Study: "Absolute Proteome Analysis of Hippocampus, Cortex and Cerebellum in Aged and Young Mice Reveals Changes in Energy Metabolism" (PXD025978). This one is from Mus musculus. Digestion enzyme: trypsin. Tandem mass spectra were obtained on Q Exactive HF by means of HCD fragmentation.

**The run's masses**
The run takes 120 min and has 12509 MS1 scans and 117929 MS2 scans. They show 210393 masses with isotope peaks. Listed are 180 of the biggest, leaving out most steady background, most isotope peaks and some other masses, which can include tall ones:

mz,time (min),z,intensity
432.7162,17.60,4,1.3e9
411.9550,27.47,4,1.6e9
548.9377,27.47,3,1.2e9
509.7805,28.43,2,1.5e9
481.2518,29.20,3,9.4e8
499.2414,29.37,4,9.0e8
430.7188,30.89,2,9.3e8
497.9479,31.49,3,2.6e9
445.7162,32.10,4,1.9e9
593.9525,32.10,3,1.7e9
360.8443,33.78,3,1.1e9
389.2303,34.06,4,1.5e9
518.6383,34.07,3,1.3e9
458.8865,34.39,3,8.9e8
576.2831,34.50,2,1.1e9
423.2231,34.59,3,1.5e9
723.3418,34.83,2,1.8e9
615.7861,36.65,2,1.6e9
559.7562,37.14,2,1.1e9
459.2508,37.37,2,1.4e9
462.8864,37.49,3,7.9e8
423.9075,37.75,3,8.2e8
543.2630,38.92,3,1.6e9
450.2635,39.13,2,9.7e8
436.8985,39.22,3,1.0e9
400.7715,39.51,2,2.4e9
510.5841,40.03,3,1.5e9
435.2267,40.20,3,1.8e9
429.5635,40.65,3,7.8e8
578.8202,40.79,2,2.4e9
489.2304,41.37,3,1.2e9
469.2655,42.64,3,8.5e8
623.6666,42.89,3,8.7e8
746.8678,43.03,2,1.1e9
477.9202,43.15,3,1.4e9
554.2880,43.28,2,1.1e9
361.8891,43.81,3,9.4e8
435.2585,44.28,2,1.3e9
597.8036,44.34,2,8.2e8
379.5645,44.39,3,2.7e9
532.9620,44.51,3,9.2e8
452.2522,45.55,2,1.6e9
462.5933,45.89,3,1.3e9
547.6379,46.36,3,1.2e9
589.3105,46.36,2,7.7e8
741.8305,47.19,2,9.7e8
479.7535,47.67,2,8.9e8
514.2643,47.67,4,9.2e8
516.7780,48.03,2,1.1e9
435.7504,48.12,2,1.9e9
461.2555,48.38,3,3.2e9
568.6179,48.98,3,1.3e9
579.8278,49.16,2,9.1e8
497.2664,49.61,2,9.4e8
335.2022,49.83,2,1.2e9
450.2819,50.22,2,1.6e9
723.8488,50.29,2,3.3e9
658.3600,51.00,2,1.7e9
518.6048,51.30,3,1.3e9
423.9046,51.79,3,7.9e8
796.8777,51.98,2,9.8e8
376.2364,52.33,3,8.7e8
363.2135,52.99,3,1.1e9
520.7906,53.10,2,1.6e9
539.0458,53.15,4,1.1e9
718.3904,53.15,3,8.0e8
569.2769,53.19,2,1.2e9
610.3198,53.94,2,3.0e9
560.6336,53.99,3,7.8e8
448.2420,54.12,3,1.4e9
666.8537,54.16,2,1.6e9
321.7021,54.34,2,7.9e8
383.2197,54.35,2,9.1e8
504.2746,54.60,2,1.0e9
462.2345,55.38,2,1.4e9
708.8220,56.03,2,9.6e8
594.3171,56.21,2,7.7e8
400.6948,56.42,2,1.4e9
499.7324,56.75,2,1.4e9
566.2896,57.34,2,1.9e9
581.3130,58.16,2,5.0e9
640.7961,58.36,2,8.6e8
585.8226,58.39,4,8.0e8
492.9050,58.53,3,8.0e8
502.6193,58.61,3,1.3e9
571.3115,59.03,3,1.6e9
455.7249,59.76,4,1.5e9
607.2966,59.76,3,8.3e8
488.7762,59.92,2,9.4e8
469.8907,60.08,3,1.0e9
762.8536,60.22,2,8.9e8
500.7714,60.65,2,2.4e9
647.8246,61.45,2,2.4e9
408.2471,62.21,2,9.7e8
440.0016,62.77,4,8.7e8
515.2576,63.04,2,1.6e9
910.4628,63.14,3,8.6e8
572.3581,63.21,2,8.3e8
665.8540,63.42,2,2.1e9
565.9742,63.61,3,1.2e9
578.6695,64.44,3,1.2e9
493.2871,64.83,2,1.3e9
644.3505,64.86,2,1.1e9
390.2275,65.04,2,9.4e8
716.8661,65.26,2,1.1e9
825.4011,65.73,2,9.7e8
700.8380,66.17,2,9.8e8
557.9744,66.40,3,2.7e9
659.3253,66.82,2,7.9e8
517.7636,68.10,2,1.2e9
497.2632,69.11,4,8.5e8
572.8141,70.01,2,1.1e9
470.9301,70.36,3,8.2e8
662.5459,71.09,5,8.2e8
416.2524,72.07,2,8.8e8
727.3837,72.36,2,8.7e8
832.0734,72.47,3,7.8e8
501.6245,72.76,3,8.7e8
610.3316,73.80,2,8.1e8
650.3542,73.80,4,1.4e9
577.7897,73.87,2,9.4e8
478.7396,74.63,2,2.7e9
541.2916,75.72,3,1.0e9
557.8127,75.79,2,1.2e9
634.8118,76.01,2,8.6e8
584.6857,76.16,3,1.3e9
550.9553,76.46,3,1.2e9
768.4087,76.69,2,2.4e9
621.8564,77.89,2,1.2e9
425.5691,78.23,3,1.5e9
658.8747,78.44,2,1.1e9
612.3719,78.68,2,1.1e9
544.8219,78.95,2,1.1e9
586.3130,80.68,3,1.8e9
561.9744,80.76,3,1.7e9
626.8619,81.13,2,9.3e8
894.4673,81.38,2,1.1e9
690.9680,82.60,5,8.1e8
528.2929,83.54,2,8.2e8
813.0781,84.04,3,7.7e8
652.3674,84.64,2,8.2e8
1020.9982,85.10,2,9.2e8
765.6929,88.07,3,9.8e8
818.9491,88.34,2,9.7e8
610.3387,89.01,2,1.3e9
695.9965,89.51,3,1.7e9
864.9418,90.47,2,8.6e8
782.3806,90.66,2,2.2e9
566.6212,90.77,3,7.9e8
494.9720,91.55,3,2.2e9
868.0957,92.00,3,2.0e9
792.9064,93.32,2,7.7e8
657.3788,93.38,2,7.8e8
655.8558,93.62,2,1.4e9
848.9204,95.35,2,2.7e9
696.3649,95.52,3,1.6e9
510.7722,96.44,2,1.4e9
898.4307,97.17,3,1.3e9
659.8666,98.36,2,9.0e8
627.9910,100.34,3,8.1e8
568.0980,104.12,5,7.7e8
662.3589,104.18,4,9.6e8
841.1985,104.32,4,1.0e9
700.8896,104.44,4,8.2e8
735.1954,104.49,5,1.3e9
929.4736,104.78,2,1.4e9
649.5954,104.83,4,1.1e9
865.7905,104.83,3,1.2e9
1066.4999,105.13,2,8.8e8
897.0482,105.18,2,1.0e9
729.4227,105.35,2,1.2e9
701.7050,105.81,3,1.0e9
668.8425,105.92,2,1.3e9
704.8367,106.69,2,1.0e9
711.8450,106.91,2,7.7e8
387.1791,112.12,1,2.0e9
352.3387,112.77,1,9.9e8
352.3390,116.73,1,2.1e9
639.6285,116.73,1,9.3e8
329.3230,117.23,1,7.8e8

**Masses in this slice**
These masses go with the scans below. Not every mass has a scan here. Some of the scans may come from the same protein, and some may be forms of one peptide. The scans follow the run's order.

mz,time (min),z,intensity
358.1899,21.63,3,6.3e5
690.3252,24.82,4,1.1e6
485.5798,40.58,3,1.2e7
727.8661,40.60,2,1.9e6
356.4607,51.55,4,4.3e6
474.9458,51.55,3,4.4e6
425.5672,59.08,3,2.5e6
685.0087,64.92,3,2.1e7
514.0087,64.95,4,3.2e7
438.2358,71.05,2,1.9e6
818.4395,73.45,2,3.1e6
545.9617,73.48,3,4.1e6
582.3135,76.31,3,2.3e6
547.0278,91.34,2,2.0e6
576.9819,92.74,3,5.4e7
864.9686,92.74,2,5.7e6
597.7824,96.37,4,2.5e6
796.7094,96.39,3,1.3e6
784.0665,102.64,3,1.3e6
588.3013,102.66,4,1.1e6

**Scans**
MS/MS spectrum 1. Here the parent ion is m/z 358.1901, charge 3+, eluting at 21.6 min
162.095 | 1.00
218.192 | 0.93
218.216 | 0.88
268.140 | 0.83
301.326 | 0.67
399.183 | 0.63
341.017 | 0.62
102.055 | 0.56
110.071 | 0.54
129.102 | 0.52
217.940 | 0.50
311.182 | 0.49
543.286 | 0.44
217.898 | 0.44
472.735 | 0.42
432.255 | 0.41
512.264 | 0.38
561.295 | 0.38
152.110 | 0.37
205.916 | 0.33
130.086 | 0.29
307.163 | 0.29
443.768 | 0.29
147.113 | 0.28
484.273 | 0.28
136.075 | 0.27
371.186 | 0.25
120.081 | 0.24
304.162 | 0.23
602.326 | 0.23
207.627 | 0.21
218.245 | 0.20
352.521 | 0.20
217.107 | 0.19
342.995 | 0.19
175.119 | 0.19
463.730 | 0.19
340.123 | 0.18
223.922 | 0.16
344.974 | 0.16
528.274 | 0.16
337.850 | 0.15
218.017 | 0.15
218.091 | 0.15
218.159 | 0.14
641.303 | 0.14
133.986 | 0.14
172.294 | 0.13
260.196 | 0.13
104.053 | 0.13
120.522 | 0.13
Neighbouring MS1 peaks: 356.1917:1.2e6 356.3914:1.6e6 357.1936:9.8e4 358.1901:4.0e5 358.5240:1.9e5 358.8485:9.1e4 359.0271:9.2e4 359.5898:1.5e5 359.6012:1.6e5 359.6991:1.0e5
Interpreted peaks: y1 147.11, y2 2+ 152.11, y3 432.26, y4 561.30, b2 268.14, b3 399.18, b4 512.26, b5 641.30, b7 2+ 463.73, y1-H2O 129.10, y1-NH3 130.09, y3-H2O 2+ 207.63, y4-H2O 543.29, a3 371.19, a4 484.27, parent-NH3 3+ 352.52, internal LEER 528.27, immonium E 102.06, immonium M 104.05
Putative peptide: [-17.0265]-QRMLEERK, probability 0.99
Protein: NADH dehydrogenase [ubiquinone] 1 beta subcomplex subunit 10 (Ndufb10, Q9DCS9)

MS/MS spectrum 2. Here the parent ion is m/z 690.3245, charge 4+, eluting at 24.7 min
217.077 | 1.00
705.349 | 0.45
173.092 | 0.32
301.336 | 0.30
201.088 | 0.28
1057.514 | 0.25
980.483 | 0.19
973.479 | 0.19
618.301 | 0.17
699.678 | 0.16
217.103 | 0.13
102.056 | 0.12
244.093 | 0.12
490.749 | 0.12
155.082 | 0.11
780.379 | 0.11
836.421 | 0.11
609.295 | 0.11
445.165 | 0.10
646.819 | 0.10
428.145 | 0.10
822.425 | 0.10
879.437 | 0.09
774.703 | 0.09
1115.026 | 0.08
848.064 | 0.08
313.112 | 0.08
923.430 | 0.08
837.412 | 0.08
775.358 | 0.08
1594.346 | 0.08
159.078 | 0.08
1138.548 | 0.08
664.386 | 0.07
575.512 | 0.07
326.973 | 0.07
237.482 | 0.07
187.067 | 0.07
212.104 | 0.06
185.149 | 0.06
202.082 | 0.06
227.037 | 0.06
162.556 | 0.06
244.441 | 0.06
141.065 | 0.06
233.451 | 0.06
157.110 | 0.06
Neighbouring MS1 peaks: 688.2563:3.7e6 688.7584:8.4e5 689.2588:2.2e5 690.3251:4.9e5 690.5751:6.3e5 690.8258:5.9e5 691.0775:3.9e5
Interpreted peaks: y5 664.39, y7 836.42, y9 980.48, y9 2+ 490.75, y11 1138.55, y12 2+ 618.30, y13 2+ 646.82, y19 2+ 973.48, y21 2+ 1057.51, y21 3+ 705.35, y22 2+ 1115.03, b2 201.09, y12-H2O 2+ 609.30, a2 173.09, internal GSG 202.08, internal GPG 212.10, internal SNQD 445.17, immonium E 102.06
Putative peptide: AESNQDPAPRSQGQGPGTGSGDTYRPK, probability 0.90
Protein: C-Jun-amino-terminal kinase-interacting protein 1 (Mapk8ip1, Q9WVI9)

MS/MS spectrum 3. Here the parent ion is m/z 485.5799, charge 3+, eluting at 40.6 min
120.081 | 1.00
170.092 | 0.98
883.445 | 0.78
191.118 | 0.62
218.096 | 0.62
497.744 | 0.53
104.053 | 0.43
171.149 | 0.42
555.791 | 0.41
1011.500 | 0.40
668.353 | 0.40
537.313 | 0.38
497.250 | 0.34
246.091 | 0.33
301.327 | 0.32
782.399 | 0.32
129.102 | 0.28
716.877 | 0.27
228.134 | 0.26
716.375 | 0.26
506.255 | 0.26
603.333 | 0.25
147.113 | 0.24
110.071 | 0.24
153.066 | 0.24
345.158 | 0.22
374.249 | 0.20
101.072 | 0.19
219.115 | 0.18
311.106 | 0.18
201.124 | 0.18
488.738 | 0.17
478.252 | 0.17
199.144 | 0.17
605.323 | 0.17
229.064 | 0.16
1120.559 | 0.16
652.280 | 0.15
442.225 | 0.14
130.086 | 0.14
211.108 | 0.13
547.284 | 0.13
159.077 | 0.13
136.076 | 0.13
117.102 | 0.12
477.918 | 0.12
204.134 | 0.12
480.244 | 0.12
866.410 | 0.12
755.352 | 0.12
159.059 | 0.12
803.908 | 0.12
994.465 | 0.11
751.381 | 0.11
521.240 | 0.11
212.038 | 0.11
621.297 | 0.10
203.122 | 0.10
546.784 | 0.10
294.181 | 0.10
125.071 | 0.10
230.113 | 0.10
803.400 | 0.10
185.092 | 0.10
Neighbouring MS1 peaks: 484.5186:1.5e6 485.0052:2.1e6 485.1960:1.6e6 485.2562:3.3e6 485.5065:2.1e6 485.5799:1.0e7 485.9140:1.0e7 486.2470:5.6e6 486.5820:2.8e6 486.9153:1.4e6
Interpreted peaks: y1 147.11, y3 374.25, y4 537.31, y5 668.35, y6 782.40, y7 883.45, y7 2+ 442.23, y8 1011.50, y8 2+ 506.26, y9 2+ 555.79, y10 2+ 605.32, b2 246.09, b3 345.16, y1-H2O 129.10, y1-NH3 130.09, y7-NH3 866.41, y8-NH3 994.47, y8-H2O 2+ 497.25, y8-NH3 2+ 497.74, y9-H2O 2+ 546.78, b2-NH3 229.06, a2 218.10, internal VV-CO 171.15, internal VV 199.14, internal VQ 228.13, internal QT 230.11, immonium Q 101.07, immonium M 104.05, immonium Y 136.08, y9-H2O 2+ isotope 547.28
Putative peptide: NMVVQTNMYARK, probability 0.99
Protein: PiggyBac transposable element-derived protein 5 (Pgbd5, D3YZI9)

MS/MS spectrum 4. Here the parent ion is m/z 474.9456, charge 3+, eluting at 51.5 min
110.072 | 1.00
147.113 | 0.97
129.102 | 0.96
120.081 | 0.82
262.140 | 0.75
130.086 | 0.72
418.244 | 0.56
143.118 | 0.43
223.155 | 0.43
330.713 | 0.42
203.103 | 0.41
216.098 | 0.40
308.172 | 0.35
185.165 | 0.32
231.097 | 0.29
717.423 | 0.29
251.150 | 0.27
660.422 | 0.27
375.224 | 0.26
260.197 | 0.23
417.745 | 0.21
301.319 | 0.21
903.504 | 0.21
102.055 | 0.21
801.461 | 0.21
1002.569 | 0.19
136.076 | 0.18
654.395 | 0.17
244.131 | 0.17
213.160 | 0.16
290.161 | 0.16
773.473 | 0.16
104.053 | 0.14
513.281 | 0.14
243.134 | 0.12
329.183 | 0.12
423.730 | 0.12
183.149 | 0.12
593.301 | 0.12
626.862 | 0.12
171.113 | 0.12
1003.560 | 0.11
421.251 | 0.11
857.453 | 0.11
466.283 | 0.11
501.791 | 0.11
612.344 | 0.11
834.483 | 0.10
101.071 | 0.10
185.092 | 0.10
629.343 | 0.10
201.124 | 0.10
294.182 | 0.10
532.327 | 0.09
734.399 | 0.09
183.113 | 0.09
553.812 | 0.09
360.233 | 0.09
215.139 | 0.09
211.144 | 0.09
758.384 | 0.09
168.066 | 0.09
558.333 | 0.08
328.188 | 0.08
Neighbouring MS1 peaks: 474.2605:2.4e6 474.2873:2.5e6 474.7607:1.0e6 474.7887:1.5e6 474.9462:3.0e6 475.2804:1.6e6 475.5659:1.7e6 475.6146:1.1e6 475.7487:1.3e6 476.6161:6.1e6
Interpreted peaks: y1 147.11, y2 294.18, y5 660.42, y5 2+ 330.71, y7 903.50, y8 1002.57, y8 2+ 501.79, y9 2+ 558.33, y10 2+ 626.86, y10 3+ 418.24, b2 171.11, b3 308.17, b4 421.25, y1-H2O 129.10, y1-NH3 130.09, b3-H2O 290.16, a2 143.12, immonium E 102.06, immonium H 110.07, immonium F 120.08
Putative peptide: AVHIVNEPRIFK, probability 0.99
Protein: Alpha-tocopherol transfer protein-like (Ttpal, Q9D3D0)

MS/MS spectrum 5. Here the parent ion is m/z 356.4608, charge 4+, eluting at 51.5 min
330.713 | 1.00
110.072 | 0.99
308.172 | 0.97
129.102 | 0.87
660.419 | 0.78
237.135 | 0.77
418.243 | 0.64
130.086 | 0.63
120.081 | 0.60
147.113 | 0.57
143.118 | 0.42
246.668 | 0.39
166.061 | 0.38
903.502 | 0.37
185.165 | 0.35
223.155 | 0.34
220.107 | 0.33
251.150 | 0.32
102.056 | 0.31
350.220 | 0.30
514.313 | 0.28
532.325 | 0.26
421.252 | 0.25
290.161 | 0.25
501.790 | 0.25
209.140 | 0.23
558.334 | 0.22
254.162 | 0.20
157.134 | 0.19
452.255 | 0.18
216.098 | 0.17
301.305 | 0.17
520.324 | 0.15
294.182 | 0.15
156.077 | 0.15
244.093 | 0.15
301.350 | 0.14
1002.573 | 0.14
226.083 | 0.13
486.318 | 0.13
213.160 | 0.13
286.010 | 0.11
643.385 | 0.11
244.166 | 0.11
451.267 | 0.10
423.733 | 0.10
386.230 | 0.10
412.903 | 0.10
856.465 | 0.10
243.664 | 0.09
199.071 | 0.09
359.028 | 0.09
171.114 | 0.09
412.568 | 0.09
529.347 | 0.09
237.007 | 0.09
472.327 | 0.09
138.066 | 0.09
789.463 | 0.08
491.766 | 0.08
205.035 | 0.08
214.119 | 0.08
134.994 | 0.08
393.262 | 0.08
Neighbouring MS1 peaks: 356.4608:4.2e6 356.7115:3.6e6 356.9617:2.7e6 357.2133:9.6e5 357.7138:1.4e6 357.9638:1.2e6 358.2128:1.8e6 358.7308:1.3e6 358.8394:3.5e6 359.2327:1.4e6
Same neutral mass as scan 4, in a different charge state and at about the same time. Recurring here: that scan's y2, y5, y5 2+, y7, y8, y8 2+, y9 2+ and y10 3+.
Interpreted peaks: y1 147.11, y2 294.18, y5 660.42, y5 2+ 330.71, y6 789.46, y7 903.50, y7 2+ 452.26, y8 1002.57, y8 2+ 501.79, y9 2+ 558.33, y10 3+ 418.24, y11 3+ 451.27, b2 171.11, b3 308.17, b4 421.25, b5 520.32, y1-H2O 129.10, y1-NH3 130.09, y6-H2O 2+ 386.23, b3-H2O 290.16, a2 143.12, a4 393.26, internal IV-CO 185.17, internal VH-CO 209.14, internal IV 213.16, internal VN 214.12, internal NE-CO 216.10, internal HI-CO 223.16, internal NE-H2O 226.08, internal VH 237.14, internal NE 244.09, internal HI 251.15, internal PR 254.16, internal VHI 350.22, internal PRIF 514.31, immonium E 102.06, immonium H 110.07, immonium F 120.08
Putative peptide: AVHIVNEPRIFK, probability 0.99
Protein: Alpha-tocopherol transfer protein-like (Ttpal, Q9D3D0)

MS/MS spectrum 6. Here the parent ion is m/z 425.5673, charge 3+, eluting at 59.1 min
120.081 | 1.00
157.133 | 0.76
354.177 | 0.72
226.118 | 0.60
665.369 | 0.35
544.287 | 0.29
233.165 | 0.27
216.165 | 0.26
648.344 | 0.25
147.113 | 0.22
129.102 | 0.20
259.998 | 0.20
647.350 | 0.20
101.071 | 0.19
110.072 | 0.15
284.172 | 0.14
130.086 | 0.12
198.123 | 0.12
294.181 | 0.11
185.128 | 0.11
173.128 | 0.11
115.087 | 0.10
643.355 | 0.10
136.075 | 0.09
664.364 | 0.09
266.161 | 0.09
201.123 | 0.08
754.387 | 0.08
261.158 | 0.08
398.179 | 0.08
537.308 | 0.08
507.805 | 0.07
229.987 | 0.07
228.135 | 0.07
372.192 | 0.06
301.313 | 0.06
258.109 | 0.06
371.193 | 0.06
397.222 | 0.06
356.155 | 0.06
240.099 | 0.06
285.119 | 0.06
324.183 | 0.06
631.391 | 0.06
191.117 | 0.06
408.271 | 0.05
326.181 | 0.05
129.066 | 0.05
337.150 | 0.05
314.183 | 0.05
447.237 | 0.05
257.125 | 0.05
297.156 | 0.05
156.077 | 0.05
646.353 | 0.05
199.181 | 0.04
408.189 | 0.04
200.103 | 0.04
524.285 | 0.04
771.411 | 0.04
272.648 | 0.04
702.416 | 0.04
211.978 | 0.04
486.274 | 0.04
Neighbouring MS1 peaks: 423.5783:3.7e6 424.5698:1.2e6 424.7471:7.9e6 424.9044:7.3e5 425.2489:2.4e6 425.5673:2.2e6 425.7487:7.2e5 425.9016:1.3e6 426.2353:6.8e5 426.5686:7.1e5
Interpreted peaks: y1 147.11, y2 284.17, y3 447.24, y4 544.29, y4 2+ 272.65, y5 643.36, y6 771.41, b2 261.16, y1-H2O 129.10, y1-NH3 130.09, y2-H2O 266.16, y6-NH3 754.39, b5-H2O 486.27, a2 233.17, internal PYH 398.18, immonium Q 101.07, immonium H 110.07, immonium F 120.08, immonium Y 136.08
Putative peptide: FLGSVQVPYHK, probability 0.99
Protein: C-Jun-amino-terminal kinase-interacting protein 1 (Mapk8ip1, Q9WVI9)

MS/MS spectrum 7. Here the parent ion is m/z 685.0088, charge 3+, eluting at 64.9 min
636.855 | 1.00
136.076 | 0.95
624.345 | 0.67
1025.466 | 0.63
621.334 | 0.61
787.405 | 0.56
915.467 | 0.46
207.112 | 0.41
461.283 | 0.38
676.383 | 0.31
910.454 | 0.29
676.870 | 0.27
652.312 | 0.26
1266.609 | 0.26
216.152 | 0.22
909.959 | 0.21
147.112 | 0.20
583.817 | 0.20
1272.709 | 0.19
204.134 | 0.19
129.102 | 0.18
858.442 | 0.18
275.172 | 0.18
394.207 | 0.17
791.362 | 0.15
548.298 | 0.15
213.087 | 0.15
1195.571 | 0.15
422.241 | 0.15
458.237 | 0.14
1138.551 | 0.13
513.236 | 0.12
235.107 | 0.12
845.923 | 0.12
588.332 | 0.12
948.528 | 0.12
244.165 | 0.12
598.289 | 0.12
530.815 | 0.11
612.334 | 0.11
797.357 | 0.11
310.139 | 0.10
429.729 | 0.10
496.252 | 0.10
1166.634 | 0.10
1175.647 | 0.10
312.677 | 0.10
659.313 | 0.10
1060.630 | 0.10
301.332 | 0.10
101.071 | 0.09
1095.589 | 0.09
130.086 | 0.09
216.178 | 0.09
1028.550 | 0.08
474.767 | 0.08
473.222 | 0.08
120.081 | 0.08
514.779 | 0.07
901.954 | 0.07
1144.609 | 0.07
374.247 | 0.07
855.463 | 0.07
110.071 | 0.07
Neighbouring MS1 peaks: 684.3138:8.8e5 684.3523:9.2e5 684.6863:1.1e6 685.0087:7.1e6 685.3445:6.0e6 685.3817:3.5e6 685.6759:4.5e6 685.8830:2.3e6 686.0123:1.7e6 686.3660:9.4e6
Interpreted peaks: y1 147.11, y3 374.25, y4 461.28, y5 624.35, y5 2+ 312.68, y6 787.41, y6 2+ 394.21, y7 858.44, y7 2+ 429.73, y8 915.47, y8 2+ 458.24, y9 1028.55, y9 2+ 514.78, y14 2+ 845.92, y15 2+ 909.96, b2 235.11, b6 797.36, b8 1025.47, b8 2+ 513.24, b9 1138.55, b10 1195.57, b10 2+ 598.29, b11 1266.61, y1-H2O 129.10, y1-NH3 130.09, a2 207.11, immonium Q 101.07, immonium Y 136.08, y15 2+ isotope 910.45
Putative peptide: AYQDRYLDLGAYYSARK, probability 0.99
Protein: NADH dehydrogenase [ubiquinone] 1 beta subcomplex subunit 10 (Ndufb10, Q9DCS9)

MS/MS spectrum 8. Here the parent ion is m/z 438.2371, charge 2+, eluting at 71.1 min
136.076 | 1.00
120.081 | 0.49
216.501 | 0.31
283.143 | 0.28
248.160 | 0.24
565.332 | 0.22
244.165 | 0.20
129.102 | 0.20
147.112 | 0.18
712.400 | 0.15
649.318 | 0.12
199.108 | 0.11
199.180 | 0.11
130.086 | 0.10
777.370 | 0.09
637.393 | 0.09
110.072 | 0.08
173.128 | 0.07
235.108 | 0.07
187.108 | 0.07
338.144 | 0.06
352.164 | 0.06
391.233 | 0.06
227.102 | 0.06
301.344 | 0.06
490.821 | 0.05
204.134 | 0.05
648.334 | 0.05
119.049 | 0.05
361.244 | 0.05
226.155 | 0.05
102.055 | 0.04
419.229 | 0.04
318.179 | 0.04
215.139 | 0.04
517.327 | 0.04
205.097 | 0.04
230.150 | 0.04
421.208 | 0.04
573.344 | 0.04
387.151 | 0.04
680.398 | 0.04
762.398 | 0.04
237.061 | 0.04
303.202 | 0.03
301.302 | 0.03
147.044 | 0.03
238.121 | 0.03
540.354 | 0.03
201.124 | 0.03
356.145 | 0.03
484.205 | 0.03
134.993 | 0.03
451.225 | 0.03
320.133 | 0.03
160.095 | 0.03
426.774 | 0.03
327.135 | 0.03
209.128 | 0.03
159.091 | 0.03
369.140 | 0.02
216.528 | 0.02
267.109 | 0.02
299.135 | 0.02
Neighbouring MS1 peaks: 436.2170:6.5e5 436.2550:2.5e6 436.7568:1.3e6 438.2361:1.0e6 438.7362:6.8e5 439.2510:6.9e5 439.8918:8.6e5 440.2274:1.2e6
Interpreted peaks: y1 147.11, y2 248.16, y3 361.24, y5 565.33, y6 712.40, y1-H2O 129.10, y1-NH3 130.09, y2-H2O 230.15, a2 283.14, internal FG 205.10, internal IT 215.14, internal GFI 318.18, internal FGF 352.16, internal GFIT 419.23, immonium F 120.08, immonium Y 136.08
Putative peptide: YFGFITK, probability 0.99
Protein: C-Jun-amino-terminal kinase-interacting protein 1 (Mapk8ip1, Q9WVI9) (or a close relative)

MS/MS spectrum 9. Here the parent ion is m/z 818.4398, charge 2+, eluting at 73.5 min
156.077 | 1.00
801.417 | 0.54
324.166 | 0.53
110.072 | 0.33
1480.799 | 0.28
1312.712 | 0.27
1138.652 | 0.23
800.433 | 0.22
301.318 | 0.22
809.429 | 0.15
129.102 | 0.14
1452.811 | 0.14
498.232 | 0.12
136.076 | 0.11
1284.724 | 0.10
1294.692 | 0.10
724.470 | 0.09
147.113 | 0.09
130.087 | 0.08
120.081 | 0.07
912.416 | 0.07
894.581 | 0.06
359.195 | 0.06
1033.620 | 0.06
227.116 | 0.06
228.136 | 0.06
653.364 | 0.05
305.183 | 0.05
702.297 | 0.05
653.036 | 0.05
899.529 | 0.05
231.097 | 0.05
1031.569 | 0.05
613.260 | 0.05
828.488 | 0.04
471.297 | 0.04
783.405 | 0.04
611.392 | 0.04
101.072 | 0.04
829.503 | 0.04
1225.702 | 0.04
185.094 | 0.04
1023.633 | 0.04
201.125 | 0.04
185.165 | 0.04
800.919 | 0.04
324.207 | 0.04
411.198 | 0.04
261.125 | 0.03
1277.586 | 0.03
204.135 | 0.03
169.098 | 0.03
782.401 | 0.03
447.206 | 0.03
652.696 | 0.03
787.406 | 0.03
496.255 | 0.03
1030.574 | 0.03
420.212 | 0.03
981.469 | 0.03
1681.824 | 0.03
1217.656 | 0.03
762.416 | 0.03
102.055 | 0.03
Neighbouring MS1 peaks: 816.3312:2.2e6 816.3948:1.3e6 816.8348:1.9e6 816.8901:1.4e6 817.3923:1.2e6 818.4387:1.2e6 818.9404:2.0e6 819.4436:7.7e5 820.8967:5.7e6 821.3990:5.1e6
Interpreted peaks: y1 156.08, y2 227.12, y3 324.17, y4 411.20, y5 498.23, y6 613.26, y9 912.42, b5 611.39, b6 724.47, b8 894.58, b9 1023.63, b10 1138.65, b11 1225.70, b12 1312.71, b14 1480.80, b12-H2O 1294.69, a2 185.17, a12 1284.72, a14 1452.81, parent-H2O 2+ 809.43, internal PA 169.10, internal SP 185.09, immonium E 102.06, immonium H 110.07
Putative peptide: LVRELLGLEDSSPAH, probability 0.99
Protein: PiggyBac transposable element-derived protein 5 (Pgbd5, D3YZI9)

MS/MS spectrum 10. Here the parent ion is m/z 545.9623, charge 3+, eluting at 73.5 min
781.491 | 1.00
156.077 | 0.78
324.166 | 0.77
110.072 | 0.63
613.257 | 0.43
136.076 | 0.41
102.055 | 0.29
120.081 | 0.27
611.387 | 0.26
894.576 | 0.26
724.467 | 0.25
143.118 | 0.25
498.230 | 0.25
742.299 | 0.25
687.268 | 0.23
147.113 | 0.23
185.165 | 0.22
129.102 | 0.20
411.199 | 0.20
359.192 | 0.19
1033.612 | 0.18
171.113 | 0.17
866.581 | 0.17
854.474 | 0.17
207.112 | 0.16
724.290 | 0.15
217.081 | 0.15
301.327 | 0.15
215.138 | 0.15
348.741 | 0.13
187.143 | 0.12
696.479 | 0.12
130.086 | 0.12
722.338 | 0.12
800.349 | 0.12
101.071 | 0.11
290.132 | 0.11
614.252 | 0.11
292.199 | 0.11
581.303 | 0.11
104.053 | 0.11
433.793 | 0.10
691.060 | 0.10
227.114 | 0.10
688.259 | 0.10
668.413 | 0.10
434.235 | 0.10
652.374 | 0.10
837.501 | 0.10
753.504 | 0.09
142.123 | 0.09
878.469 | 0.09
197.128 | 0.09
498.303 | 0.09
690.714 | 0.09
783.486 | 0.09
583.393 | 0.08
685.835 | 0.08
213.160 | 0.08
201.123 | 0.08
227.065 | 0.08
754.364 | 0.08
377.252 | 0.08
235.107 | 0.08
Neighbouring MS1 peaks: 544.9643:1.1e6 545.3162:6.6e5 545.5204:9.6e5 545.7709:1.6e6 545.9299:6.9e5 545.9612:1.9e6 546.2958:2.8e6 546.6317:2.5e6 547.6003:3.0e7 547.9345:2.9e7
Same neutral mass as scan 9, in a different charge state and at about the same time. Recurring here: that scan's b6, b8, y1, y2, y3, y4, y5 and y6.
Interpreted peaks: y1 156.08, y2 227.11, y3 324.17, y4 411.20, y5 498.23, y6 613.26, y7 742.30, b2 213.16, b4 498.30, b5 611.39, b6 724.47, b7 781.49, b8 894.58, y7-H2O 724.29, a2 185.17, a5 583.39, a6 696.48, a8 866.58, internal LG-CO 143.12, internal LG 171.11, immonium E 102.06, immonium H 110.07
Putative peptide: LVRELLGLEDSSPAH, probability 0.99
Protein: PiggyBac transposable element-derived protein 5 (Pgbd5, D3YZI9)

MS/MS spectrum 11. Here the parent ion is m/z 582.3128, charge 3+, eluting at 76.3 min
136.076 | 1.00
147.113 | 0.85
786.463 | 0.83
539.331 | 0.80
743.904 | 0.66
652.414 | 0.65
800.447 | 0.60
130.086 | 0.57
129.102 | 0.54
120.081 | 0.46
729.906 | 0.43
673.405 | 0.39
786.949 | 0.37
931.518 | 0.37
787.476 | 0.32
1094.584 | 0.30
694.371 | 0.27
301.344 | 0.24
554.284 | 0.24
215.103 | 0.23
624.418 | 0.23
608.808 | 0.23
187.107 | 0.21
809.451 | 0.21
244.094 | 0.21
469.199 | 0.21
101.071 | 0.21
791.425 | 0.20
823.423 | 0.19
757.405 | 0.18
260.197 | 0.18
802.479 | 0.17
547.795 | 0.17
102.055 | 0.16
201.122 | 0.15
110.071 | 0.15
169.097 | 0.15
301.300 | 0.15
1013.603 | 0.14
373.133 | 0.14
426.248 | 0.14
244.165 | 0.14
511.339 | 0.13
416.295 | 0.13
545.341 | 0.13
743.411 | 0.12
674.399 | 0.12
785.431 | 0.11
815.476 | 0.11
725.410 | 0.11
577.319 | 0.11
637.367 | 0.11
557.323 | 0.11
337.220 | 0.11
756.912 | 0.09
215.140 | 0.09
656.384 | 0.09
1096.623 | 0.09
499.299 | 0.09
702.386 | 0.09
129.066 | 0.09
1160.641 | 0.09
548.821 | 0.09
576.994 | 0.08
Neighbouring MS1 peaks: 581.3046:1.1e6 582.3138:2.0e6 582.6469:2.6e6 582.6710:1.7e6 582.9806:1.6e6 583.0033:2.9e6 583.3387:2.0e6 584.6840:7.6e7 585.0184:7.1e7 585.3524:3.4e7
Interpreted peaks: y1 147.11, y2 260.20, y3 416.30, y4 545.34, y5 673.41, y8 1013.60, y9 1160.64, y10 2+ 637.37, y13 2+ 823.42, b2 215.10, y1-H2O 129.10, y1-NH3 130.09, y5-NH3 656.38, y12-H2O 2+ 756.91, y12-NH3 2+ 757.41, a2 187.11, internal DQE 373.13, immonium Q 101.07, immonium E 102.06
Putative peptide: VDQEIM[+15.9949]NIIQERLK, probability 0.99
Protein: NADH dehydrogenase [ubiquinone] 1 beta subcomplex subunit 10 (Ndufb10, Q9DCS9)

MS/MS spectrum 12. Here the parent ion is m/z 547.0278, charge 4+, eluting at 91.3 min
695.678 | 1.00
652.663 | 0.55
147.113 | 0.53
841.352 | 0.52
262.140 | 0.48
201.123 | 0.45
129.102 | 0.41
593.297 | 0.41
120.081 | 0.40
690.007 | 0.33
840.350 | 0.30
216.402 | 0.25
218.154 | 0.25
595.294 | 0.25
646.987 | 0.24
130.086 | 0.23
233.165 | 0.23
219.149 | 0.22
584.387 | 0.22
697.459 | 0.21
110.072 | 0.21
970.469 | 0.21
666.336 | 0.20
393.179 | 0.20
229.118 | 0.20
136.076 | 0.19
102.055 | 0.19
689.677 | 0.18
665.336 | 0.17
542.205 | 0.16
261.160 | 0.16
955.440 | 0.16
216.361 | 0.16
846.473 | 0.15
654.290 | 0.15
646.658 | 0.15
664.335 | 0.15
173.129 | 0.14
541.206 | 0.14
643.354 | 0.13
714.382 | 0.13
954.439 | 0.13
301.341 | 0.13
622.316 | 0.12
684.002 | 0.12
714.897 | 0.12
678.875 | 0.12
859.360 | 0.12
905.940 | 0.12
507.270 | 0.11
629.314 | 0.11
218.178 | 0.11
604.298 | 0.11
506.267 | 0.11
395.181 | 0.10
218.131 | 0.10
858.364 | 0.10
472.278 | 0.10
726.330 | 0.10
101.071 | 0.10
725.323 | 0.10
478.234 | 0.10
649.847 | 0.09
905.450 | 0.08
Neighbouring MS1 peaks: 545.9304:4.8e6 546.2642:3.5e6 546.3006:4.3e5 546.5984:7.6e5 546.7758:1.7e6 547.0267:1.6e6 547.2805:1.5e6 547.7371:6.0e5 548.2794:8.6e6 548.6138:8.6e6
Interpreted peaks: y1 147.11, y2 262.14, y4 478.23, y10 2+ 622.32, y16 3+ 652.66, y17 3+ 695.68, b2 229.12, y1-H2O 129.10, y1-NH3 130.09, a2 201.12, immonium E 102.06, immonium H 110.07
Putative peptide: VEARINEEIERVMHCLDK selected as M+1, probability 0.90
Protein: Cullin-3 (Cul3, Q9JLV5)

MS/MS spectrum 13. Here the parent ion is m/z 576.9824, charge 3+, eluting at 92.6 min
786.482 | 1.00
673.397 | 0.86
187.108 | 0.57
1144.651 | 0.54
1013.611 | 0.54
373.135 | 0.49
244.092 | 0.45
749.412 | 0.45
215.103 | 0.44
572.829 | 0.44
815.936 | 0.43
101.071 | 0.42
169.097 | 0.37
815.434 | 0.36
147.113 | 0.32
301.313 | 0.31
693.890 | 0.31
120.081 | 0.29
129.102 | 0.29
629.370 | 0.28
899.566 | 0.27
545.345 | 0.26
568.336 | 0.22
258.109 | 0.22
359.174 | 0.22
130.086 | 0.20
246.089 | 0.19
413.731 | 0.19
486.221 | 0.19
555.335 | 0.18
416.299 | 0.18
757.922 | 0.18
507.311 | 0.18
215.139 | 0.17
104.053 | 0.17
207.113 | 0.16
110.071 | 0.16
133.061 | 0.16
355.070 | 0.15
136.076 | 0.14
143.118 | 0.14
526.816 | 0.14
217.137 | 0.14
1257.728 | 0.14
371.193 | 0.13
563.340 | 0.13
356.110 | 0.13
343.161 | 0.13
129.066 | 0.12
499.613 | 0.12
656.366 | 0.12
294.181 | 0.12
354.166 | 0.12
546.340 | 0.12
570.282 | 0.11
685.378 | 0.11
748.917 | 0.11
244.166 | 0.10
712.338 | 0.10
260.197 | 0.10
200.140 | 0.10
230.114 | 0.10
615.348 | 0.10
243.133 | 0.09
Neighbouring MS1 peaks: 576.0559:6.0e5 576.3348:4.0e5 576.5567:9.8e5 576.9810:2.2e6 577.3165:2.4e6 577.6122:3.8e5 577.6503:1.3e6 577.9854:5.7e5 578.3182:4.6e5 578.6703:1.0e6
Against scan 11, the neutral mass is about 15.99 Da lighter. Shared peaks include that scan's b2, y1, y2, y3, y4, y5 and y8. Shifted by that mass, divided by the ion's charge: scan 11's y9 to 1144.65, y10 2+ to 629.37, y13 2+ to 815.43.
Interpreted peaks: y1 147.11, y2 260.20, y3 416.30, y4 545.35, y5 673.40, y6 786.48, y7 899.57, y8 1013.61, y8 2+ 507.31, y9 1144.65, y9 2+ 572.83, y10 1257.73, y10 2+ 629.37, y11 2+ 693.89, y12 2+ 757.92, y13 2+ 815.43, b2 215.10, b3 343.16, y1-H2O 129.10, y1-NH3 130.09, y3-NH3 2+ 200.14, y5-NH3 656.37, y11-NH3 2+ 685.38, y12-H2O 2+ 748.92, y12-NH3 2+ 749.41, a2 187.11, internal EI-CO 215.14, internal QE-CO 230.11, internal EI 243.13, internal DQ 244.09, internal MN 246.09, internal QE 258.11, internal IMN 359.17, internal QEI 371.19, internal DQE 373.14, internal DQEI 486.22, immonium Q 101.07, immonium M 104.05, y13 2+ isotope 815.94
Putative peptide: VDQEIMNIIQERLK, probability 0.99
Protein: NADH dehydrogenase [ubiquinone] 1 beta subcomplex subunit 10 (Ndufb10, Q9DCS9)

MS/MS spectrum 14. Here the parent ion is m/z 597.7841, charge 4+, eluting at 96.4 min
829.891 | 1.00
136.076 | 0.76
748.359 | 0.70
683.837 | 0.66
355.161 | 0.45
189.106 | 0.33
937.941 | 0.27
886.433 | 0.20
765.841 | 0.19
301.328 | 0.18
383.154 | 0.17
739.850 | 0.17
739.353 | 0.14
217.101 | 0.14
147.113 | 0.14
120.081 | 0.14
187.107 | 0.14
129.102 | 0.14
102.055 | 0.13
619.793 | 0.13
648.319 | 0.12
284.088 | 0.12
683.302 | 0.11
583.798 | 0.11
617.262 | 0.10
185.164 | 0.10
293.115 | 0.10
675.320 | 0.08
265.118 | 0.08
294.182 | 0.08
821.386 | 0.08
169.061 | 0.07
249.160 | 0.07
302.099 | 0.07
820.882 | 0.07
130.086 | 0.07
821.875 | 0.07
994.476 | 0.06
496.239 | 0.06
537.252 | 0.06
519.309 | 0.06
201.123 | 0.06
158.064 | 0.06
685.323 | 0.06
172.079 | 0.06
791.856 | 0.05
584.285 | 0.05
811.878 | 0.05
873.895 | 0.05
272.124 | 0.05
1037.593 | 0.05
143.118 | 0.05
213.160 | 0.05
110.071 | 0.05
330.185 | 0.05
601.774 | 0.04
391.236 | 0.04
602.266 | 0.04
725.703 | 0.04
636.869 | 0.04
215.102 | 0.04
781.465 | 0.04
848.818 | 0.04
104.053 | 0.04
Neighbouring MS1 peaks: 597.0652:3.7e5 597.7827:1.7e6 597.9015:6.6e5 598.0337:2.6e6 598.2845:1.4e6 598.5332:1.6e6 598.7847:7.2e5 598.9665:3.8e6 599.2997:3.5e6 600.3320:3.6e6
Interpreted peaks: y1 147.11, y2 294.18, y4 3+ 189.11, y8 2+ 583.80, y9 2+ 648.32, y10 2+ 683.84, y11 2+ 748.36, y12 2+ 829.89, y13 2+ 886.43, y14 2+ 937.94, y15 2+ 994.48, b3 302.10, b6 617.26, y1-H2O 129.10, y1-NH3 130.09, y10-NH3 2+ 675.32, y11-H2O 2+ 739.35, y11-NH3 2+ 739.85, y12-H2O 2+ 820.88, b2-H2O 169.06, b3-H2O 284.09, b4-H2O 383.15, b5-H2O 496.24, a1 102.06, internal VL-CO 185.16, internal DV-CO 187.11, internal VL 213.16, internal DV 215.10, internal LC 217.10, internal YE-CO 265.12, internal GDV 272.12, internal YE 293.12, internal LCI 330.19, immonium M 104.05, immonium F 120.08, immonium Y 136.08, y12-H2O 2+ isotope 821.39
Putative peptide: EGDVLCIYEAEMQWRRDFK, probability 0.99
Protein: NADH dehydrogenase [ubiquinone] 1 beta subcomplex subunit 10 (Ndufb10, Q9DCS9)

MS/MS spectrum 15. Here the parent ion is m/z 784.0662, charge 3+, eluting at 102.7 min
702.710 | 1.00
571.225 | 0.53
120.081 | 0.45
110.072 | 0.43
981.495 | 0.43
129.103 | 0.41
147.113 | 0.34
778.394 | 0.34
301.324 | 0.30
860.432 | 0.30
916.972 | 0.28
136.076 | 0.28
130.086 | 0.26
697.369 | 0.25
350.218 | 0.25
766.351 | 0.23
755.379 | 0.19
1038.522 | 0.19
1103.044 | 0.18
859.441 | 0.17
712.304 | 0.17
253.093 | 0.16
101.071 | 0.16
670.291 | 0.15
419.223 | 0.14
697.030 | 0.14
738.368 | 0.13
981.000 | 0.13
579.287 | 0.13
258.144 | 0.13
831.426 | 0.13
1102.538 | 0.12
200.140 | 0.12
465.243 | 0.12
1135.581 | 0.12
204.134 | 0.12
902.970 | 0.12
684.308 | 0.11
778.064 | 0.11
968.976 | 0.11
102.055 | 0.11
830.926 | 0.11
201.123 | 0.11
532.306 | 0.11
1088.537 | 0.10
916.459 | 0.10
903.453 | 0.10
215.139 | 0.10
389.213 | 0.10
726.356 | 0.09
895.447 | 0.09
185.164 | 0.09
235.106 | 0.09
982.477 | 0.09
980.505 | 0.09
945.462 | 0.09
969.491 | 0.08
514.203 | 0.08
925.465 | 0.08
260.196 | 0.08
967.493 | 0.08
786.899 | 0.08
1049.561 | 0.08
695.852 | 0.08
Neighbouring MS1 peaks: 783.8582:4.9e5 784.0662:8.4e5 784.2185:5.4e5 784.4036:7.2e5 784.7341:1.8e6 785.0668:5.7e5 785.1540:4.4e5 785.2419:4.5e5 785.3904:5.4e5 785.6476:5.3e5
Interpreted peaks: y1 147.11, y3 389.21, y17 3+ 702.71, b13 2+ 786.90, b14 2+ 860.43, b15 2+ 916.97, b16 2+ 981.50, b17 2+ 1038.52, b18 2+ 1102.54, y1-H2O 129.10, y1-NH3 130.09, y2-NH3 258.14, y12-H2O 2+ 738.37, a1 102.06, parent-H2O 3+ 778.06, parent-NH3 3+ 778.39, immonium Q 101.07, immonium F 120.08, b18 2+ isotope 1103.04
Putative peptide: EDLRVLMEREFPGFLENQK, probability 0.90
Protein: Protein S100-A10 (S100a10, P08207)

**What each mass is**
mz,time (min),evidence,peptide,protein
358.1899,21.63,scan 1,[-17.0265]-QRMLEERK,Ndufb10
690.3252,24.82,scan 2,AESNQDPAPRSQGQGPGTGSGDTYRPK,Mapk8ip1
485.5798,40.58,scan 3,NMVVQTNMYARK,Pgbd5
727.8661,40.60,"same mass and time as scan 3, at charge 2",NMVVQTNMYARK,Pgbd5
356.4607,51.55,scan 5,AVHIVNEPRIFK,Ttpal
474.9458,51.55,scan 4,AVHIVNEPRIFK,Ttpal
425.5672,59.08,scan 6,FLGSVQVPYHK,Mapk8ip1
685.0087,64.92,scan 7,AYQDRYLDLGAYYSARK,Ndufb10
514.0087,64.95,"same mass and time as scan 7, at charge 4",AYQDRYLDLGAYYSARK,Ndufb10
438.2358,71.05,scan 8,YFGFITK,Mapk8ip1 (or a close relative)
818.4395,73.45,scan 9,LVRELLGLEDSSPAH,Pgbd5
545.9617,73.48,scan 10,LVRELLGLEDSSPAH,Pgbd5
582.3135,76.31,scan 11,VDQEIM[+15.9949]NIIQERLK,Ndufb10
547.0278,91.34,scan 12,VEARINEEIERVMHCLDK selected as M+1,Cul3
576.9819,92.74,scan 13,VDQEIMNIIQERLK,Ndufb10
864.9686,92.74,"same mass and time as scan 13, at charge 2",VDQEIMNIIQERLK,Ndufb10
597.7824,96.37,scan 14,EGDVLCIYEAEMQWRRDFK,Ndufb10
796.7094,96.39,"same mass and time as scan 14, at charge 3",EGDVLCIYEAEMQWRRDFK,Ndufb10
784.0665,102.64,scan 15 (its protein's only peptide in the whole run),EDLRVLMEREFPGFLENQK,S100a10 (rests on one peptide)
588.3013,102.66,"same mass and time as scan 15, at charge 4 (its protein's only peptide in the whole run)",EDLRVLMEREFPGFLENQK,S100a10 (rests on one peptide)

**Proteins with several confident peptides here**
- Scans 1, 7, 11, 13 and 14: 4 peptides of NADH dehydrogenase [ubiquinone] 1 beta subcomplex subunit 10 (Ndufb10, Q9DCS9). These scans cover residues 79-111, 138-154 and 161-168 of its 176 residues.
- Scans 2, 6 and 8: 3 peptides of C-Jun-amino-terminal kinase-interacting protein 1 (Mapk8ip1, Q9WVI9). These scans cover residues 129-155, 567-577 and 652-658 of its 707 residues. 1 of the peptides could also come from a close relative.
- Scans 3, 9 and 10: 2 peptides of PiggyBac transposable element-derived protein 5 (Pgbd5, D3YZI9). These scans cover residues 136-147 and 509-523 of its 523 residues.